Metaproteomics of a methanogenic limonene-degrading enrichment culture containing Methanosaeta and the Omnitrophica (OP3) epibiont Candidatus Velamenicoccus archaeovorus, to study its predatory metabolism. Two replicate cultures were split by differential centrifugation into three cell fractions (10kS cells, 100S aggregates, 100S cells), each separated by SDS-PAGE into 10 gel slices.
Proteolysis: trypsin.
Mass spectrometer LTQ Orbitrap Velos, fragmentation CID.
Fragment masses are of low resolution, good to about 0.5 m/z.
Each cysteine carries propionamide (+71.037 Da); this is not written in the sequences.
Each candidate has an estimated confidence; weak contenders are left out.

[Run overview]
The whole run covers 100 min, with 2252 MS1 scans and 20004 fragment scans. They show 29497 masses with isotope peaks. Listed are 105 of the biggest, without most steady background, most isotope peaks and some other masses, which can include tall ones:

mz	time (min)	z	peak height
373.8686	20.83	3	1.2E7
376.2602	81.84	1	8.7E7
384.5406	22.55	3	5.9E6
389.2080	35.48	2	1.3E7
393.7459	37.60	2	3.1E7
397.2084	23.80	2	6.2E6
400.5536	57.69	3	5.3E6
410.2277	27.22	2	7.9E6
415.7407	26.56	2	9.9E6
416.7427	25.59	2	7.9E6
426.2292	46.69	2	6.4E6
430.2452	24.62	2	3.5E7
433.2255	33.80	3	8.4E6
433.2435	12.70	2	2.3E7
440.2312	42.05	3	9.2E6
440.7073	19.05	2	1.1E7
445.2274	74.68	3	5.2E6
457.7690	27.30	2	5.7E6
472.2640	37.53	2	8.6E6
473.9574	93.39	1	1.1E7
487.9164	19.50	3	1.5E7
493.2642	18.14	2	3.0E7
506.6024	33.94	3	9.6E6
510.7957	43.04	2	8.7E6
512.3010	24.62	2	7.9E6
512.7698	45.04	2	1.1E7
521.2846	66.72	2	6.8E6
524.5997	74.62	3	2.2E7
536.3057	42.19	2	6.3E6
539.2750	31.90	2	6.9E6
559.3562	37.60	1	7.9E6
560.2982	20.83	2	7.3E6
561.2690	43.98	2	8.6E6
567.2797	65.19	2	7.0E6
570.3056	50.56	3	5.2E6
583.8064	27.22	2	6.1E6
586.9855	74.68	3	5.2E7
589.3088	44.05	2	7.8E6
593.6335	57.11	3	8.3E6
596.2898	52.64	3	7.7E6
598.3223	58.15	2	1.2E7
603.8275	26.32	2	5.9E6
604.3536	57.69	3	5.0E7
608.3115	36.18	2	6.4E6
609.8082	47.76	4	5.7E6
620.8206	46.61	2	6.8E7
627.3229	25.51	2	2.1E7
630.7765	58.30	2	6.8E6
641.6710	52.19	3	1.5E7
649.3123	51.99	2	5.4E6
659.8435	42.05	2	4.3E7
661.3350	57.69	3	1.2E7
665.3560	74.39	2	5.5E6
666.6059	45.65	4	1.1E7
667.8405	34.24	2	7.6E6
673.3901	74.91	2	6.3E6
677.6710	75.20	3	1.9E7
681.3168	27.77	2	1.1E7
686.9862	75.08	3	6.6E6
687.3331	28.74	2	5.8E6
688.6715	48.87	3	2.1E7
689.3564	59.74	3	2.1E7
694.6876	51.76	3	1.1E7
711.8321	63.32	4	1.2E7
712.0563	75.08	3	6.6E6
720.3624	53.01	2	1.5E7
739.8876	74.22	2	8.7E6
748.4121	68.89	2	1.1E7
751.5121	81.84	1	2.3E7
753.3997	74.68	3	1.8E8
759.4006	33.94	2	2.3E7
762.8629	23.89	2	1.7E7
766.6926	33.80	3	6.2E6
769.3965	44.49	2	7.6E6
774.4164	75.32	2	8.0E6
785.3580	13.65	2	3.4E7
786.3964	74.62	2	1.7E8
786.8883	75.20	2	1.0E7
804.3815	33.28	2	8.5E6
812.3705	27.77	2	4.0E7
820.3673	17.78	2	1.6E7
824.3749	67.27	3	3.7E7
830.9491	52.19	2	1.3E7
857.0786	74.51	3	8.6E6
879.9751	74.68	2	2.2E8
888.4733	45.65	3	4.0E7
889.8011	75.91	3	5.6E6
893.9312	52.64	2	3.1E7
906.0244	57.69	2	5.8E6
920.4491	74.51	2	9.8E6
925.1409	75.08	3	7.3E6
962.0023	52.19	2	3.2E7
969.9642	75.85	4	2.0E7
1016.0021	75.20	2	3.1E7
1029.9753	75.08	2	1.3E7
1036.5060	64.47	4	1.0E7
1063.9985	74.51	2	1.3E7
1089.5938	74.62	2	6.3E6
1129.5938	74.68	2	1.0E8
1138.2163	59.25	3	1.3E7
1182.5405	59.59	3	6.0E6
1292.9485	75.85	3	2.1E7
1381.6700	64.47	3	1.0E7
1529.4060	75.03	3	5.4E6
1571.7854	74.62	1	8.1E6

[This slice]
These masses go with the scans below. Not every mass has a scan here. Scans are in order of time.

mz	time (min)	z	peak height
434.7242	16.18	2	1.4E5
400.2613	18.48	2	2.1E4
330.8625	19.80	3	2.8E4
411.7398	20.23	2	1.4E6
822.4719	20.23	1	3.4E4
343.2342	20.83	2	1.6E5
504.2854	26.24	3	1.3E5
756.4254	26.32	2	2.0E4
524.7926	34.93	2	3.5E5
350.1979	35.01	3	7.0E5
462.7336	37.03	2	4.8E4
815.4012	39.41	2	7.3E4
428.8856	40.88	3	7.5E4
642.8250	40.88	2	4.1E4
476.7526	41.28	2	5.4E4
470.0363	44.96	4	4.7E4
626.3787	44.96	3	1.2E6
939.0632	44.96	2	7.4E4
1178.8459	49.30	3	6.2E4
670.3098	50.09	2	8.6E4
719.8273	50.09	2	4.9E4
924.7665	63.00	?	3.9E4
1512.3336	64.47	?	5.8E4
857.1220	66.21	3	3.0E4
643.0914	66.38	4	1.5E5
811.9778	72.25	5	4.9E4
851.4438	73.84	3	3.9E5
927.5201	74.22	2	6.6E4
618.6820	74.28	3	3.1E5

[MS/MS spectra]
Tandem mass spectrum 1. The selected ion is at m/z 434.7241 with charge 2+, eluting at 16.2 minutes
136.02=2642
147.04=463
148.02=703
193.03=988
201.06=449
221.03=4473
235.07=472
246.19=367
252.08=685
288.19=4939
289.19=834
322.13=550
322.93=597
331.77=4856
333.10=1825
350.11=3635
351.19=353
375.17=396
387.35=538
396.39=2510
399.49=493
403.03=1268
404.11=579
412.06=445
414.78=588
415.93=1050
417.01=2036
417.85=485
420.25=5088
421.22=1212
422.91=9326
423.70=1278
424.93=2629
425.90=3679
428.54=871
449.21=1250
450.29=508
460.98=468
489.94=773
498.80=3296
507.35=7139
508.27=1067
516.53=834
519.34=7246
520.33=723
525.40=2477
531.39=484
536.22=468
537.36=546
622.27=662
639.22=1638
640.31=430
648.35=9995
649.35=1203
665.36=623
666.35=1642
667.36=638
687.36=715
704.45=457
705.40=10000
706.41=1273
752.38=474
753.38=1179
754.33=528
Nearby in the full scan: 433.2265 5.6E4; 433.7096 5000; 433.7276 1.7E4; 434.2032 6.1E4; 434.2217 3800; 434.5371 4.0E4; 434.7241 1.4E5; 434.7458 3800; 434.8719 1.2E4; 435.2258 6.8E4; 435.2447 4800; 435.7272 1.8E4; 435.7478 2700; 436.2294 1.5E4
Marked peaks: 147.04 y1 +K, 246.19 y2 +V, 420.25 y4 +SS, 519.34 y5 +V, 705.40 y7 +AD, 235.07 b2 +YA, 350.11 b3 +D, 449.21 b4 +V, 536.22 b5 +S, 687.36 y7-H2O, 322.13 a3, 333.10 y3 or b3-NH3, 425.90 precursor-H2O²⁺, 351.19 b3 isotope, 421.22 y4 isotope, 450.29 b4 isotope, 520.33 y5 isotope, 706.41 y7 isotope
Matches:
* YADVSSVK | 99%

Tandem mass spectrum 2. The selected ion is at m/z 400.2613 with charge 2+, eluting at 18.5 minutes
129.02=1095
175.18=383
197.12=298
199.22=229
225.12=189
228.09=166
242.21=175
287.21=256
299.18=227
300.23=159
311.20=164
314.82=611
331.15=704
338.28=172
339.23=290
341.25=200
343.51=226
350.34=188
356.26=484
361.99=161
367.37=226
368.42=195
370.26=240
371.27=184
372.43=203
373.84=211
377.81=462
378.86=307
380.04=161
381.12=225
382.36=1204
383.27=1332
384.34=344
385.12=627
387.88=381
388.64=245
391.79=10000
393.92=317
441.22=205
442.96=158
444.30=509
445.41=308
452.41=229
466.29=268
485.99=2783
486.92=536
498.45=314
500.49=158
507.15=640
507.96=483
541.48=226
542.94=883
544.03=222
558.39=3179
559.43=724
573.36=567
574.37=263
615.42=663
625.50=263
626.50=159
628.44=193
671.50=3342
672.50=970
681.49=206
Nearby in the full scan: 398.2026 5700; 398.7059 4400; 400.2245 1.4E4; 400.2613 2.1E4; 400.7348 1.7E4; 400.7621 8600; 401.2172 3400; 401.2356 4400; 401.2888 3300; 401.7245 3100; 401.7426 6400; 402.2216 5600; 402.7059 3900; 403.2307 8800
Marked peaks: 175.18 y1 +R, 331.15 y3 +GV, 444.30 y4 +L, 558.39 y5 +N, 671.50 y6 +L, 356.26 b3 +KLN, 625.50 b6 +LGV, 339.23 b3-NH3, 452.41 b4-NH3, 559.43 y5 isotope, 672.50 y6 isotope
Matches:
* KLNLGVR | 85%

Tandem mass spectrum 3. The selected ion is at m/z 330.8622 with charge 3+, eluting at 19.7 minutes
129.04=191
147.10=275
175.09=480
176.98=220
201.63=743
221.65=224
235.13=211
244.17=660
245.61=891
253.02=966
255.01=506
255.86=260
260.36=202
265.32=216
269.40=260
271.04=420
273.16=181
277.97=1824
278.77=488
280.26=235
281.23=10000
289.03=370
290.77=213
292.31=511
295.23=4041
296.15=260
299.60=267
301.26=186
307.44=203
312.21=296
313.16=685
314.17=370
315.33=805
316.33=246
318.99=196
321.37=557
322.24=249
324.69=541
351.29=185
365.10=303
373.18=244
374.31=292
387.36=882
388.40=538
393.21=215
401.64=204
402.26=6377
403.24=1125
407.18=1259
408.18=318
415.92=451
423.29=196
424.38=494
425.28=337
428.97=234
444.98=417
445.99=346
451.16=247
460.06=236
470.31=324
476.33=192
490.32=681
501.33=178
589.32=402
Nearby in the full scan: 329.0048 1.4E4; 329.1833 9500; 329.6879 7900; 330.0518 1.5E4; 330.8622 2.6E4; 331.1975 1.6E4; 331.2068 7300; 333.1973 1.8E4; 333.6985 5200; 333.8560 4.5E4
Marked peaks: 147.10 y1 +K, 244.17 y2 +P, 315.33 y3 +A, 402.26 y4 +S, 501.33 y5 +V, 280.26 b3 +AAH, 393.21 b4 +L, 490.32 b5 +P, 245.61 b5²⁺, 589.32 b6 +V, 295.23 b6²⁺, 403.24 y4 isotope
Matches:
* AAHLPVSAPK | 99%

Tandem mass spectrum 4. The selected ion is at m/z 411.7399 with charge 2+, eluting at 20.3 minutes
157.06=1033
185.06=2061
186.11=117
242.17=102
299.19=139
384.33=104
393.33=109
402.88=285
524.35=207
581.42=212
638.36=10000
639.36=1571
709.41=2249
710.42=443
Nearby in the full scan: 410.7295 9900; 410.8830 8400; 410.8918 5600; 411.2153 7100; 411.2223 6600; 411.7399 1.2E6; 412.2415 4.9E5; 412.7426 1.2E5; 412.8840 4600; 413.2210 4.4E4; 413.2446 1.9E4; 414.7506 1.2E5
Marked peaks: 524.35 y4, 581.42 y5 +G, 638.36 y6 +G, 709.41 y7 +A, 185.06 b2 +IA, 242.17 b3 +G, 299.19 b4 +G, 157.06 a2, 402.88 precursor-H2O²⁺, 639.36 y6 isotope, 710.42 y7 isotope
Matches:
* IAGGIYTK | 99%

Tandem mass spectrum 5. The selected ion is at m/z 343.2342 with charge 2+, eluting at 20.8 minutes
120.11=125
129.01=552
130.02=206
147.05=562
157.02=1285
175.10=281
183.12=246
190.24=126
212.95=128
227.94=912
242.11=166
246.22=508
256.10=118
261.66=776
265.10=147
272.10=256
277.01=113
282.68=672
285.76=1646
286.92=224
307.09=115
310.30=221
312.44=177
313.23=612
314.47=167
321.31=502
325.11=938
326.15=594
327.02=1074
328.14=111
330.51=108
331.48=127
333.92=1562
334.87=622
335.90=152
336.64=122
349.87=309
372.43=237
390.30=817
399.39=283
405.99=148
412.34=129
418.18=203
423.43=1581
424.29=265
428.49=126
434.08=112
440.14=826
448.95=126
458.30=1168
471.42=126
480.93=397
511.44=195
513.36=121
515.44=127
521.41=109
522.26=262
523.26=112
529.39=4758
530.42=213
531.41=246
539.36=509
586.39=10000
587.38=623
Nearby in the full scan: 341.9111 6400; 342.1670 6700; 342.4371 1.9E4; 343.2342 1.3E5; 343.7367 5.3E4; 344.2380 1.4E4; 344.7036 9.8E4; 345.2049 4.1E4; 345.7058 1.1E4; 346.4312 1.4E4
Marked peaks: 147.05 y1 +K, 246.22 y2 +V, 458.30 y4 +LV, 529.39 y5 +A, 586.39 y6 +G, 157.02 b2 +VG, 440.14 b5 +ALV, 539.36 b6 +V, 313.23 a4, 530.42 y5 isotope, 587.38 y6 isotope
Matches:
* VGALVVK | 85%

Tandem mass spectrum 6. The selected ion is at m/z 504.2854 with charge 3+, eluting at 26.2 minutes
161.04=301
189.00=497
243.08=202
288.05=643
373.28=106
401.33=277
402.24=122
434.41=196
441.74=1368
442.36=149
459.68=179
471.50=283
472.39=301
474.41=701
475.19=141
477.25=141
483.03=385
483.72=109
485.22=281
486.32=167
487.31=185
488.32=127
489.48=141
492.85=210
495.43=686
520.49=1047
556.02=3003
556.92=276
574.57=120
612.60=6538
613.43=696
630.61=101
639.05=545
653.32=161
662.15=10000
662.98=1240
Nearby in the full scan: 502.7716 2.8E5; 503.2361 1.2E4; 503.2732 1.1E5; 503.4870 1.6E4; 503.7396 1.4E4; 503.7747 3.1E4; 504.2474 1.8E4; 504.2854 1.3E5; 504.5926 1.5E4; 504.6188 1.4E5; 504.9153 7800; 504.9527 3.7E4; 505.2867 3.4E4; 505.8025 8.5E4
Marked peaks: 520.49 y10²⁺, 556.02 y11²⁺ +A, 612.60 y12²⁺ +L, 662.15 y13²⁺ +V, 441.74 y13³⁺, 189.00 b2 +GM, 288.05 b3 +V, 401.33 b4 +L, 472.39 b5 +A, 492.85 b11-H2O²⁺, 161.04 a2
Matches:
* GMVLAATGSITPHKK | 90%

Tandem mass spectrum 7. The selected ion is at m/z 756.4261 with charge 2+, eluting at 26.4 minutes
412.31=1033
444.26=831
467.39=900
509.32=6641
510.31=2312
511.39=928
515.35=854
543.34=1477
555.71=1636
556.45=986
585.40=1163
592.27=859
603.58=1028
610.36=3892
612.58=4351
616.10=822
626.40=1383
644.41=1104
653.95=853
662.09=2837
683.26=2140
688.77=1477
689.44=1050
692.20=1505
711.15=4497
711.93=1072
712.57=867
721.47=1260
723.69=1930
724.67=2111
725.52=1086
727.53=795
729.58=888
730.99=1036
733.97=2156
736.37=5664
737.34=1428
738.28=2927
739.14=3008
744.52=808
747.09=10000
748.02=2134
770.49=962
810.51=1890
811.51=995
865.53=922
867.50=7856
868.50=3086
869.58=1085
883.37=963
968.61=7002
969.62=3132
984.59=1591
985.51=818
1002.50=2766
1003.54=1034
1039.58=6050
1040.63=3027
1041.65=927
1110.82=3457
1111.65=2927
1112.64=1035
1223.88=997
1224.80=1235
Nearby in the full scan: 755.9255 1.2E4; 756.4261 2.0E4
Marked peaks: 412.31 y3 +HKK, 509.32 y4 +P, 610.36 y5 +T, 810.51 y7 +SI, 867.50 y8 +G, 968.61 y9 +T, 1039.58 y10 +A, 1110.82 y11 +A, 612.58 y12²⁺ +L, 662.09 y13²⁺ +V, 727.53 y14²⁺ +M, 543.34 b6, 644.41 b7 +T, 1002.50 b11, 626.40 b7-H2O, 883.37 b10-H2O, 984.59 b11-H2O, 444.26 a5, 515.35 a6, 747.09 precursor-H2O²⁺, 510.31 y4 isotope, 811.51 y7 isotope, 868.50 y8 isotope, 969.62 y9 isotope, 985.51 b11-H2O isotope, 1003.54 b11 isotope, 1040.63 y10 isotope, 1111.65 y11 isotope
Matches:
* GMVLAATGSITPHKK via the M+1 peak | 99%

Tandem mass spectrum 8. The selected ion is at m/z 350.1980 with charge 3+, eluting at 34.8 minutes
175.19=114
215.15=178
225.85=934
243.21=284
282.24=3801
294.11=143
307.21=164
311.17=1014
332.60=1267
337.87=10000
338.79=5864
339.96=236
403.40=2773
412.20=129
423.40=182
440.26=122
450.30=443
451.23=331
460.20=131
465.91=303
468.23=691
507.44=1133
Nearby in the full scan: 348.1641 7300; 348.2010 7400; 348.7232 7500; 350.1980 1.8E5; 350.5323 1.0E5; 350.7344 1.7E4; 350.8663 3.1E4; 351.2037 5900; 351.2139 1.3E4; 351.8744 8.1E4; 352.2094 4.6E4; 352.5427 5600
Marked peaks: 450.30 y3 +FKR, 282.24 y4²⁺ +I, 403.40 y6²⁺ +LE, 337.87 y5-H2O²⁺, 468.23 b4-H2O
Matches:
* ENLEIFKR | 98%

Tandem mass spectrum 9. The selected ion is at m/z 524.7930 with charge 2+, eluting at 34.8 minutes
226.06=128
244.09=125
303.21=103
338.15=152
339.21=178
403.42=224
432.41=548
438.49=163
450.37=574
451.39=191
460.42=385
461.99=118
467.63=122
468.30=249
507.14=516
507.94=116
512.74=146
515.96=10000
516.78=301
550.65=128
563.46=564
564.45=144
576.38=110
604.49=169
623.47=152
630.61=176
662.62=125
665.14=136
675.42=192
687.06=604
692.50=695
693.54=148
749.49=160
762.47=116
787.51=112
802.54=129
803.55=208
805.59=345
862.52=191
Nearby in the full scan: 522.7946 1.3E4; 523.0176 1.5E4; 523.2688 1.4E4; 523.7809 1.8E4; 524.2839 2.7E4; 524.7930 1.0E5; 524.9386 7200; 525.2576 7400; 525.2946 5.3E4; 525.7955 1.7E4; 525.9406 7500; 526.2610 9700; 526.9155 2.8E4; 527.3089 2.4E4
Marked peaks: 450.37 y3 +FKR, 563.46 y4 +I, 692.50 y5 +E, 805.59 y6 +L, 403.42 y6²⁺, 460.42 y7²⁺ +N, 432.41 y3-H2O, 468.30 b4-H2O, 515.96 precursor-H2O²⁺, 451.39 y3 isotope, 564.45 y4 isotope, 693.54 y5 isotope
Matches:
* ENLEIFKR | 99%

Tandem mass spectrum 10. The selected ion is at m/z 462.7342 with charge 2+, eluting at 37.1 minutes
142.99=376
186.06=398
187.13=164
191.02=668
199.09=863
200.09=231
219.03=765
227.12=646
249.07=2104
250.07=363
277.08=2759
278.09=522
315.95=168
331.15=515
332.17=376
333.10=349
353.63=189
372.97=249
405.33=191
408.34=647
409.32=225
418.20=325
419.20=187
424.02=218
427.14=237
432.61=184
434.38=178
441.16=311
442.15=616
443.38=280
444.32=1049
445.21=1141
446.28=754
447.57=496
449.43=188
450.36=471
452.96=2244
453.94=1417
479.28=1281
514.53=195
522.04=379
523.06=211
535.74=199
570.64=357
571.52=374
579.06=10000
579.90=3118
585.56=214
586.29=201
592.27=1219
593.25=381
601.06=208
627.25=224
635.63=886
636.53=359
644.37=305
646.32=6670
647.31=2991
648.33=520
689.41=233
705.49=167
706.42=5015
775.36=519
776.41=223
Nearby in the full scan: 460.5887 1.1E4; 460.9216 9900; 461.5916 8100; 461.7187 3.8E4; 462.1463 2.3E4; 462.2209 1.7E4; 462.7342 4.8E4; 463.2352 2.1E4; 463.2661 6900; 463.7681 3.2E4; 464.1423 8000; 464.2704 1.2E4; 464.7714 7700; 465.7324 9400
Marked peaks: 479.28 y4, 592.27 y5 +L, 706.42 y6 +N, 219.03 b2 +SM, 191.02 a2
Matches:
* SMNLFNAK | 99%

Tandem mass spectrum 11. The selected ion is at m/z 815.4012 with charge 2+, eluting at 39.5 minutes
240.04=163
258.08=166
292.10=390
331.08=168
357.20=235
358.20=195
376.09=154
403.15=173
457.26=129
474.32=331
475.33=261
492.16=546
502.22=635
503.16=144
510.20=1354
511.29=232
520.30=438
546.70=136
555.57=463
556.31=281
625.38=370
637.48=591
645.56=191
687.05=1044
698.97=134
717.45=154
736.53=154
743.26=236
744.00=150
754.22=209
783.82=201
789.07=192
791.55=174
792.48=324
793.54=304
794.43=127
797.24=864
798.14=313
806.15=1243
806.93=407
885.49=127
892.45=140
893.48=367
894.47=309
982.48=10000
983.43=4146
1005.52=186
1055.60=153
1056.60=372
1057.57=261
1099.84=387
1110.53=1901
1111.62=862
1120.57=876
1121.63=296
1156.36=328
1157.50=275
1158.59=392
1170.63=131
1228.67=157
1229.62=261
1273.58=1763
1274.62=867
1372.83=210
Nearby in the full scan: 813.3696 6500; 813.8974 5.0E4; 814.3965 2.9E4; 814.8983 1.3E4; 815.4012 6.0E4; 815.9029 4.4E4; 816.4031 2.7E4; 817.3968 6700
Marked peaks: no assignments
Matches: unassigned

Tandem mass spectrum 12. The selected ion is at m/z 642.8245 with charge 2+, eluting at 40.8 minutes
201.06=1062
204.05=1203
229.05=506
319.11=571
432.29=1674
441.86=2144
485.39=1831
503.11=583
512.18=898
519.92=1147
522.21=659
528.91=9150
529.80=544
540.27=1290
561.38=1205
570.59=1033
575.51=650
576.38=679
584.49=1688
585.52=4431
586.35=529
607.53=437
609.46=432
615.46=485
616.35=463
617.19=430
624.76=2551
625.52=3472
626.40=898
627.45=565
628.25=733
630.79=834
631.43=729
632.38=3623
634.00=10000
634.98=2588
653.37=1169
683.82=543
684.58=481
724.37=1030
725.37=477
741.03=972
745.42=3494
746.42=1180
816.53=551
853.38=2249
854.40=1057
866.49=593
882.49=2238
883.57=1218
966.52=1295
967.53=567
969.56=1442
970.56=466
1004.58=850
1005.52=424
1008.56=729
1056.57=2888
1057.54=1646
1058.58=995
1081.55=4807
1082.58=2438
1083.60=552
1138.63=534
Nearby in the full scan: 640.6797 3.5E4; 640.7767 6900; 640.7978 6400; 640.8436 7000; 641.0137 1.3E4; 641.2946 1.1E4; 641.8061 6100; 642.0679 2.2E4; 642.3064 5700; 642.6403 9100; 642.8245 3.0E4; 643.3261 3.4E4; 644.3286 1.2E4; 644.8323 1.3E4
Marked peaks: 204.05 y2 +GK, 319.11 y3 +D, 432.29 y4 +L, 561.38 y5 +E, 632.38 y6 +A, 745.42 y7 +L, 882.49 y8 +H, 441.86 y8²⁺, 969.56 y9 +S, 485.39 y9²⁺, 1056.57 y10 +S, 528.91 y10²⁺, 585.52 y11²⁺ +I, 229.05 b2 +DI, 540.27 b5 +SSH, 653.37 b6 +L, 724.37 b7 +A, 853.38 b8 +E, 966.52 b9 +L, 1081.55 b10 +D, 1138.63 b11 +G, 519.92 y10-H2O²⁺, 576.38 y11-H2O²⁺, 522.21 b5-H2O, 201.06 a2, 512.18 a5, 634.00 precursor-H2O²⁺, 725.37 b7 isotope, 746.42 y7 isotope, 854.40 b8 isotope, 883.57 y8 isotope, 967.53 b9 isotope, 970.56 y9 isotope, 1057.54 y10 isotope, 1082.58 b10 isotope
Matches:
* DISSHLAELDGK | 99%

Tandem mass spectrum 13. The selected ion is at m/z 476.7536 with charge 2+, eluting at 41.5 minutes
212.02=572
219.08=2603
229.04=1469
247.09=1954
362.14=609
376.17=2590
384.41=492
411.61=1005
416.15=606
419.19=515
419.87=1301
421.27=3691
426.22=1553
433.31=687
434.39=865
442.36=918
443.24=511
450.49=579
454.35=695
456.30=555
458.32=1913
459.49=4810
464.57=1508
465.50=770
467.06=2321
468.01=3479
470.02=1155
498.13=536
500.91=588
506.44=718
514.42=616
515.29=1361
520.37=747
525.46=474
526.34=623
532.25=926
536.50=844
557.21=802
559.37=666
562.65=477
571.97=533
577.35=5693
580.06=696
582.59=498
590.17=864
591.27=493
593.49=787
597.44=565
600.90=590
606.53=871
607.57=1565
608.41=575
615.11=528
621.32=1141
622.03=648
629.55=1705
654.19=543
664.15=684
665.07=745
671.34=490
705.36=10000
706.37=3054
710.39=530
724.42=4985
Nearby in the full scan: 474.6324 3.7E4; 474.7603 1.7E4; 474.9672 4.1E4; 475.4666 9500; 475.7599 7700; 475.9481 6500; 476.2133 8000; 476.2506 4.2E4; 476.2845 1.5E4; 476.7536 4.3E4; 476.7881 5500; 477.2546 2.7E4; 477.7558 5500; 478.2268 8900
Marked peaks: 421.27 y3 +FVR, 520.37 y4 +V, 577.35 y5 +G, 724.42 y6 +F, 419.87 y7²⁺ +N, 229.04 b2 +NN, 376.17 b3 +F, 433.31 b4 +G, 532.25 b5 +V, 559.37 y5-H2O, 212.02 b2-NH3, 416.15 b4-NH3, 515.29 b5-NH3, 468.01 precursor-H2O²⁺
Matches:
* NNFGVFVR | 98%

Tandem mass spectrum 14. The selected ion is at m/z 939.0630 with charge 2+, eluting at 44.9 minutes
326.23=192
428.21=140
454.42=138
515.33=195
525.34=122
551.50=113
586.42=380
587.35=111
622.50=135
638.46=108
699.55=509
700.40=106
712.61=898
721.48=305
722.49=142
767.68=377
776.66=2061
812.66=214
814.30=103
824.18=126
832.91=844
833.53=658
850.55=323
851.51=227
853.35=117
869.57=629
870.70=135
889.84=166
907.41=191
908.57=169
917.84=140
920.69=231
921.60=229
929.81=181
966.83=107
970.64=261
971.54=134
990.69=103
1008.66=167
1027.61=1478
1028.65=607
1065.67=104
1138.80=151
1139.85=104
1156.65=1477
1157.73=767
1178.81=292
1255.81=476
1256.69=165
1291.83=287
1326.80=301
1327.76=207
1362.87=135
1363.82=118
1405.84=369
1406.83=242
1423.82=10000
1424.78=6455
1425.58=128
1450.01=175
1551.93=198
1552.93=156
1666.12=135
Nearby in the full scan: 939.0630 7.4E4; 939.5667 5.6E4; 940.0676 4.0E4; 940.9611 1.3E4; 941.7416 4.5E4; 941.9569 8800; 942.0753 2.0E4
Marked peaks: 515.33 y5, 586.42 y6 +A, 699.55 y7 +I, 812.66 y8 +I, 869.57 y9 +G, 970.64 y10 +T, 1027.61 y11 +G, 1156.65 y12 +E, 1255.81 y13 +V, 1326.80 y14 +A, 1423.82 y15 +P, 712.61 y15²⁺, 776.66 y16²⁺ +K, 832.91 y17²⁺ +L, 721.48 b7, 850.55 b8 +E, 1008.66 b10 +GT, 1065.67 b11 +G, 1178.81 b12 +I, 1291.83 b13 +I, 1362.87 b14 +A, 1405.84 y15-H2O, 767.68 y16-H2O²⁺, 833.53 b8-NH3, 587.35 y6 isotope, 700.40 y7 isotope, 722.49 b7 isotope, 870.70 y9 isotope, 971.54 y10 isotope, 1028.65 y11 isotope, 1157.73 y12 isotope, 1256.69 y13 isotope, 1327.76 y14 isotope, 1363.82 b14 isotope, 1424.78 y15 isotope
Matches:
* VILKPAVEGTGIIASGPVR | 99%

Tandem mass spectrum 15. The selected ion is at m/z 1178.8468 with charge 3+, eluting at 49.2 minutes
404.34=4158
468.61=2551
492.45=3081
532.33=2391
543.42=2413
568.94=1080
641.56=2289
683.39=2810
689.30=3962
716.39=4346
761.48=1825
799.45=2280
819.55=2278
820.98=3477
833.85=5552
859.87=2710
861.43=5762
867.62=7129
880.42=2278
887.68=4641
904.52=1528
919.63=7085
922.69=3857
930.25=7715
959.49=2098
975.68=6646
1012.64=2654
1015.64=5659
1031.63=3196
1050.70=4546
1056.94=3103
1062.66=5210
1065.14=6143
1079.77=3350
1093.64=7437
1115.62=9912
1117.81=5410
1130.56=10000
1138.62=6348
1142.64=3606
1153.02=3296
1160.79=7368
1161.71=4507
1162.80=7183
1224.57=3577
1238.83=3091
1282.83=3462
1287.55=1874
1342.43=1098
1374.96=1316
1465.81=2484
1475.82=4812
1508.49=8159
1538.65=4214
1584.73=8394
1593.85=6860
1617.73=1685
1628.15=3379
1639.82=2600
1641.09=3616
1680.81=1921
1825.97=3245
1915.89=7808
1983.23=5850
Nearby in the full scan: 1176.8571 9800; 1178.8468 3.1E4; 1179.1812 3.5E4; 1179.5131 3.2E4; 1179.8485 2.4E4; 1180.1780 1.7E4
Marked peaks: no assignments
Matches: no peptide assigned

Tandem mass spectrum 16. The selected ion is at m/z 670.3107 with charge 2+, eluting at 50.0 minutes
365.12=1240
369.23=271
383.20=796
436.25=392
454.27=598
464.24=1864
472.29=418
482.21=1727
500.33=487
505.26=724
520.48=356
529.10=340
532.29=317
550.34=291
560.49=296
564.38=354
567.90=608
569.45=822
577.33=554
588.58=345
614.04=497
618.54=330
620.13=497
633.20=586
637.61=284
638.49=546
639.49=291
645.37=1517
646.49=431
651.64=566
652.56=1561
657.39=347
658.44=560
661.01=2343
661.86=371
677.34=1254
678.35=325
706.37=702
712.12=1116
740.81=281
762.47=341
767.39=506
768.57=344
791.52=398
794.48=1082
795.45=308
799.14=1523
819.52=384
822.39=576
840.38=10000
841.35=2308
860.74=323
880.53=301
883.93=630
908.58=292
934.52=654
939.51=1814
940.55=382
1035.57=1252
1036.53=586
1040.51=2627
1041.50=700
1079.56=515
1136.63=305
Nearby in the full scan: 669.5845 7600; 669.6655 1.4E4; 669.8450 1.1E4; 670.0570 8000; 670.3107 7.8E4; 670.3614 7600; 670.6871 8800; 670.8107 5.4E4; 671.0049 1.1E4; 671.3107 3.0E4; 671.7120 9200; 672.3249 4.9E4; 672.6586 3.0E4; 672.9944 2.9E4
Marked peaks: 505.26 y4, 677.34 y6 +GD, 840.38 y7 +Y, 939.51 y8 +V, 1040.51 y9 +T, 577.33 y10²⁺ +I, 500.33 b5, 822.39 y7-H2O, 383.20 b4-H2O, 482.21 b5-H2O, 645.37 b6-H2O, 472.29 a5, 646.49 b6-H2O isotope, 678.35 y6 isotope, 841.35 y7 isotope, 940.55 y8 isotope, 1041.50 y9 isotope
Matches:
* EGITVYGDWDGK | 99%

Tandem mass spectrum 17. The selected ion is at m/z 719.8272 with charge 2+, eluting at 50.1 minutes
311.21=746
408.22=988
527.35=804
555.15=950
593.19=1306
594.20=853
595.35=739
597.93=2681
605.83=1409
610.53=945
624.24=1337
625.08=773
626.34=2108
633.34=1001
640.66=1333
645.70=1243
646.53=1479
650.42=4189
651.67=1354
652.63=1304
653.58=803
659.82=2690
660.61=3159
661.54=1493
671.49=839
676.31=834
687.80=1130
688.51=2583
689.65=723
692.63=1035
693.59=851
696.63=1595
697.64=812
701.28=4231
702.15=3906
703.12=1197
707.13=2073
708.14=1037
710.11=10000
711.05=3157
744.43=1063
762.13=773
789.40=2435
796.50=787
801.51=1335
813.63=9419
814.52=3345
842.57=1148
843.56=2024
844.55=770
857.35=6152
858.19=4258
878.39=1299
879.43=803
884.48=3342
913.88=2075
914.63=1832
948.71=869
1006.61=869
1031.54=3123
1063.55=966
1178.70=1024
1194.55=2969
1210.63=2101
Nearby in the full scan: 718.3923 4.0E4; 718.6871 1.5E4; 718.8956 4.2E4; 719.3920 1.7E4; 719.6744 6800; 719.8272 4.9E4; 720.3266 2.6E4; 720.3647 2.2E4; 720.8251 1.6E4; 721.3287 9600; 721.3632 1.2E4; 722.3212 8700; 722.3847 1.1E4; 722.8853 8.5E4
Marked peaks: 593.19 y5, 650.42 y6 +G, 884.48 y8 +AY, 1031.54 y9 +F, 1194.55 y10 +Y, 597.93 y10²⁺, 408.22 b3 +MLY, 626.34 b5 +FA, 789.40 b6 +Y, 1178.70 b10, 633.34 y6-NH3, 796.50 y7-NH3, 527.35 a4
Matches:
* MLYFAYGSNMNK | 99%

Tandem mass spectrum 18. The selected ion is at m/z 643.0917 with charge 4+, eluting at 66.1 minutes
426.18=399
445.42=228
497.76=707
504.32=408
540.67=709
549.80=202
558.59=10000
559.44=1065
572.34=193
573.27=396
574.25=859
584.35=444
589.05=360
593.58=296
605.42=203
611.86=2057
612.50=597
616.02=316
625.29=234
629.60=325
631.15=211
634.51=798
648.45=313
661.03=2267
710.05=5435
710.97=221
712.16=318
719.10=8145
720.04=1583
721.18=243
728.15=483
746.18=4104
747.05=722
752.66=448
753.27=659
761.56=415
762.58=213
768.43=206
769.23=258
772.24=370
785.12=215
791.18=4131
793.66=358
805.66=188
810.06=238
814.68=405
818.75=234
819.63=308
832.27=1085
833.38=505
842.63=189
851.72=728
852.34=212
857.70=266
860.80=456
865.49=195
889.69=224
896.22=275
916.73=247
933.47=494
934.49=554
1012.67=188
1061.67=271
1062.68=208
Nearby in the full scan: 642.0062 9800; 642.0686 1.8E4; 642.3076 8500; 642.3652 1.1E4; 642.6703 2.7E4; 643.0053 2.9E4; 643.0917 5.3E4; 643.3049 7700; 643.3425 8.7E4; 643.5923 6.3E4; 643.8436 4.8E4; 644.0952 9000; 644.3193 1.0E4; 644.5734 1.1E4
Marked peaks: 648.45 y5, 889.69 y7 +KL, 558.59 y9²⁺ +PE, 746.18 y12²⁺ +PYD, 574.25 y14³⁺ +TK, 611.86 y15³⁺ +L, 661.03 y16³⁺ +F, 710.05 y17³⁺ +F, 791.18 y20³⁺ +GGE, 719.10 b13-H2O²⁺
Matches:
* QAGGEFFLTKPYDPEKLNFVLR | 99%

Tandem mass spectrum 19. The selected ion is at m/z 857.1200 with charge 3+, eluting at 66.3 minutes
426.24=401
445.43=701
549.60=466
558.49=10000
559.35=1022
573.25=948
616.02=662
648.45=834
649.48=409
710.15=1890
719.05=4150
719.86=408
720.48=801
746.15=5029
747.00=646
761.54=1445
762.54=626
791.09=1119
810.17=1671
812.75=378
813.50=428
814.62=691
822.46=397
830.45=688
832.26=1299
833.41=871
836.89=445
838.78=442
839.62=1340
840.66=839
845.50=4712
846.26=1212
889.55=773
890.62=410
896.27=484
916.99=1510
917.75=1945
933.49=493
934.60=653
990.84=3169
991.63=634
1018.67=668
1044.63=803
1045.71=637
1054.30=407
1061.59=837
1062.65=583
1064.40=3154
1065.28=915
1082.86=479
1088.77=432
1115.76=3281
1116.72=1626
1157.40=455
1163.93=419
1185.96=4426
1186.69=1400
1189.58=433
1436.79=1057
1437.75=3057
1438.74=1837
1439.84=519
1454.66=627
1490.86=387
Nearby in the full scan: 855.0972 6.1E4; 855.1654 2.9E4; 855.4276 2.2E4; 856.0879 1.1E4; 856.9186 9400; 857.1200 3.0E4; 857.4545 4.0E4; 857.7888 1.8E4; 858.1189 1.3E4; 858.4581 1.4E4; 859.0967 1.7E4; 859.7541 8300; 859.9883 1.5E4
The same neutral mass as scan 18, at another charge and at about the same time. Shared peaks include scan 18's y5, y7, y9²⁺, y12²⁺, y17³⁺ and y20³⁺.
Marked peaks: 648.45 y5, 761.54 y6 +L, 889.55 y7 +K, 445.43 y7²⁺, 1115.76 y9 +PE, 558.49 y9²⁺, 616.02 y10²⁺ +D, 1490.86 y12 +PY, 746.15 y12²⁺, 810.17 y13²⁺ +K, 916.99 y15²⁺ +LT, 990.84 y16²⁺ +F, 1064.40 y17²⁺ +F, 710.15 y17³⁺, 1157.40 y19²⁺ +GE, 1185.96 y20²⁺ +G, 791.09 y20³⁺, 814.62 y21³⁺ +A, 1454.66 b13, 573.25 b6-NH3, 933.49 b9-H2O, 1061.59 b10-H2O, 719.05 b13-H2O²⁺, 822.46 a8, 649.48 y5 isotope, 762.54 y6 isotope, 890.62 y7 isotope, 1062.65 b10-H2O isotope, 1116.72 y9 isotope
Matches:
* QAGGEFFLTKPYDPEKLNFVLR | 99%

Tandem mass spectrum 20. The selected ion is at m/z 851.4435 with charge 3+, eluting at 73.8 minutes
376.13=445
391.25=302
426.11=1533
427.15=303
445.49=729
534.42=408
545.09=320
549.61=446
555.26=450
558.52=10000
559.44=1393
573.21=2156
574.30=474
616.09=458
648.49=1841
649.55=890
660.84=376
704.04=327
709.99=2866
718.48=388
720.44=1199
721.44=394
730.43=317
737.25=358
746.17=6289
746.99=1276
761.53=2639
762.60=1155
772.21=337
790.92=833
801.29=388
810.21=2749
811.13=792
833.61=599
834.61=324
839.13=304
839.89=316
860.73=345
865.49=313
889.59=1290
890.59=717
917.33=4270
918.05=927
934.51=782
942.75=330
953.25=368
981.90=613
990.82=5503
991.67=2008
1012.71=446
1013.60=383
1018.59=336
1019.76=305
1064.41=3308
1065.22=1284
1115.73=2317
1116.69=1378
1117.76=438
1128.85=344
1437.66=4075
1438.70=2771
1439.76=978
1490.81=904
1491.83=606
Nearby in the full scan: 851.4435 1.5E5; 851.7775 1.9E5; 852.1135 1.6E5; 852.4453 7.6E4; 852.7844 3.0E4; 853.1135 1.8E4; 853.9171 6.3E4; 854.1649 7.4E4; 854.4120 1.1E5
Relative to scan 18, the neutral mass is about 17.03 Da lighter. Shared peaks include scan 18's y5, y7, y9²⁺, y12²⁺, y17³⁺ and y20³⁺.
Marked peaks: 534.42 y4, 648.49 y5 +N, 761.53 y6 +L, 889.59 y7 +K, 445.49 y7²⁺, 1018.59 y8 +E, 1115.73 y9 +P, 558.52 y9²⁺, 1490.81 y12 +PYD, 746.17 y12²⁺, 810.21 y13²⁺ +K, 860.73 y14²⁺ +T, 917.33 y15²⁺ +L, 990.82 y16²⁺ +F, 1064.41 y17²⁺ +F, 709.99 y17³⁺, 1128.85 y18²⁺ +E, 790.92 y20³⁺ +GG, 426.11 b5, 573.21 b6 +F, 720.44 b7 +F, 934.51 b9 +LT, 1437.66 b13, 953.25 b17²⁺, 555.26 b6-H2O, 427.15 b5 isotope, 574.30 b6 isotope, 649.55 y5 isotope, 721.44 b7 isotope, 762.60 y6 isotope, 890.59 y7 isotope, 1116.69 y9 isotope, 1438.70 b13 isotope, 1491.83 y12 isotope
Matches:
* [Gln->pyro-Glu]-QAGGEFFLTKPYDPEKLNFVLR | 99%

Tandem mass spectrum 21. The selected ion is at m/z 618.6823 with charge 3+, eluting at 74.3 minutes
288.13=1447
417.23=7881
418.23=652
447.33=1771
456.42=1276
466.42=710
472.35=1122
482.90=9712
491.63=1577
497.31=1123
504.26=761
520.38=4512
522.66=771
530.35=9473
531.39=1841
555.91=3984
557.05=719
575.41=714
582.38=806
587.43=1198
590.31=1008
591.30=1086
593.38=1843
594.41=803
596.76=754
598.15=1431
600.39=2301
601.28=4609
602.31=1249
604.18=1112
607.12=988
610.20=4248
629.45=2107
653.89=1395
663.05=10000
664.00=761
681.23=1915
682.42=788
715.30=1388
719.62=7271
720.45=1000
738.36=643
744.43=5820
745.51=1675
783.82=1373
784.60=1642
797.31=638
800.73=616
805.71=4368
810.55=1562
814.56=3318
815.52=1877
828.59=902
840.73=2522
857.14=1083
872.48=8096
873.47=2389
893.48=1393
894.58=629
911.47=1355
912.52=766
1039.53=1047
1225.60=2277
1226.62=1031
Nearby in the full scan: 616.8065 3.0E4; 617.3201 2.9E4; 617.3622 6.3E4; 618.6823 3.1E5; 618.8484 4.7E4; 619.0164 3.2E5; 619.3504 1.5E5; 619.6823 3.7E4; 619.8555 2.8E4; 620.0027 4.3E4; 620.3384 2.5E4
Marked peaks: 288.13 y2 +LR, 417.23 y3 +E, 530.35 y4 +L, 629.45 y5 +V, 744.43 y6 +D, 872.48 y8 +GA, 472.35 y9²⁺ +A, 522.66 y10²⁺ +T, 587.43 y11²⁺ +E, 715.30 y14²⁺ +AIA, 814.56 y16²⁺ +AQ, 497.31 b5, 810.55 b8 +IAE, 911.47 b9 +T, 456.42 b9²⁺, 491.63 b10²⁺ +A, 1039.53 b11 +G, 520.38 b11²⁺, 555.91 b12²⁺ +A, 1225.60 b13 +D, 663.05 b14²⁺ +V, 719.62 b15²⁺ +L, 783.82 b16²⁺ +E, 840.73 b17²⁺ +L, 593.38 b6-NH3, 893.48 b9-H2O, 447.33 b9-H2O²⁺, 482.90 b10-H2O²⁺, 653.89 b14-H2O²⁺, 582.38 a6, 418.23 y3 isotope, 531.39 y4 isotope, 594.41 b6-NH3 isotope, 745.51 y6 isotope, 873.47 y8 isotope, 894.58 b9-H2O isotope, 912.52 b9 isotope, 1226.62 b13 isotope
Matches:
* LIAQAIAETAGADVLELR | 99%

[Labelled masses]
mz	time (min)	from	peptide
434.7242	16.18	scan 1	YADVSSVK
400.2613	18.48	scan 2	KLNLGVR
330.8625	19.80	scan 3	AAHLPVSAPK
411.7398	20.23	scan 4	IAGGIYTK
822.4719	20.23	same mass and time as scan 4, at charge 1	IAGGIYTK
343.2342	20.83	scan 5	VGALVVK
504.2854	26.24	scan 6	GMVLAATGSITPHKK
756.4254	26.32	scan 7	GMVLAATGSITPHKK via the M+1 peak
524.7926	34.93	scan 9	ENLEIFKR
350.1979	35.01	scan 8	ENLEIFKR
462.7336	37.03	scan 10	SMNLFNAK
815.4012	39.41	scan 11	no label
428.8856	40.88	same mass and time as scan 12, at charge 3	DISSHLAELDGK
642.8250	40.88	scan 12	DISSHLAELDGK
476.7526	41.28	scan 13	NNFGVFVR
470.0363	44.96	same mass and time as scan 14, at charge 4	VILKPAVEGTGIIASGPVR
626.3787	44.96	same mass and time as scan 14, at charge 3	VILKPAVEGTGIIASGPVR
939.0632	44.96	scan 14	VILKPAVEGTGIIASGPVR
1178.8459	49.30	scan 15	no label
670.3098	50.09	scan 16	EGITVYGDWDGK
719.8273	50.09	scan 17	MLYFAYGSNMNK
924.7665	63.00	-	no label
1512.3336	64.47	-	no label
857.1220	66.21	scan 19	QAGGEFFLTKPYDPEKLNFVLR
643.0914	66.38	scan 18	QAGGEFFLTKPYDPEKLNFVLR
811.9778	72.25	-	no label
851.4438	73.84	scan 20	[Gln->pyro-Glu]-QAGGEFFLTKPYDPEKLNFVLR
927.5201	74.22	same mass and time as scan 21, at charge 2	LIAQAIAETAGADVLELR
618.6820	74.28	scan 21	LIAQAIAETAGADVLELR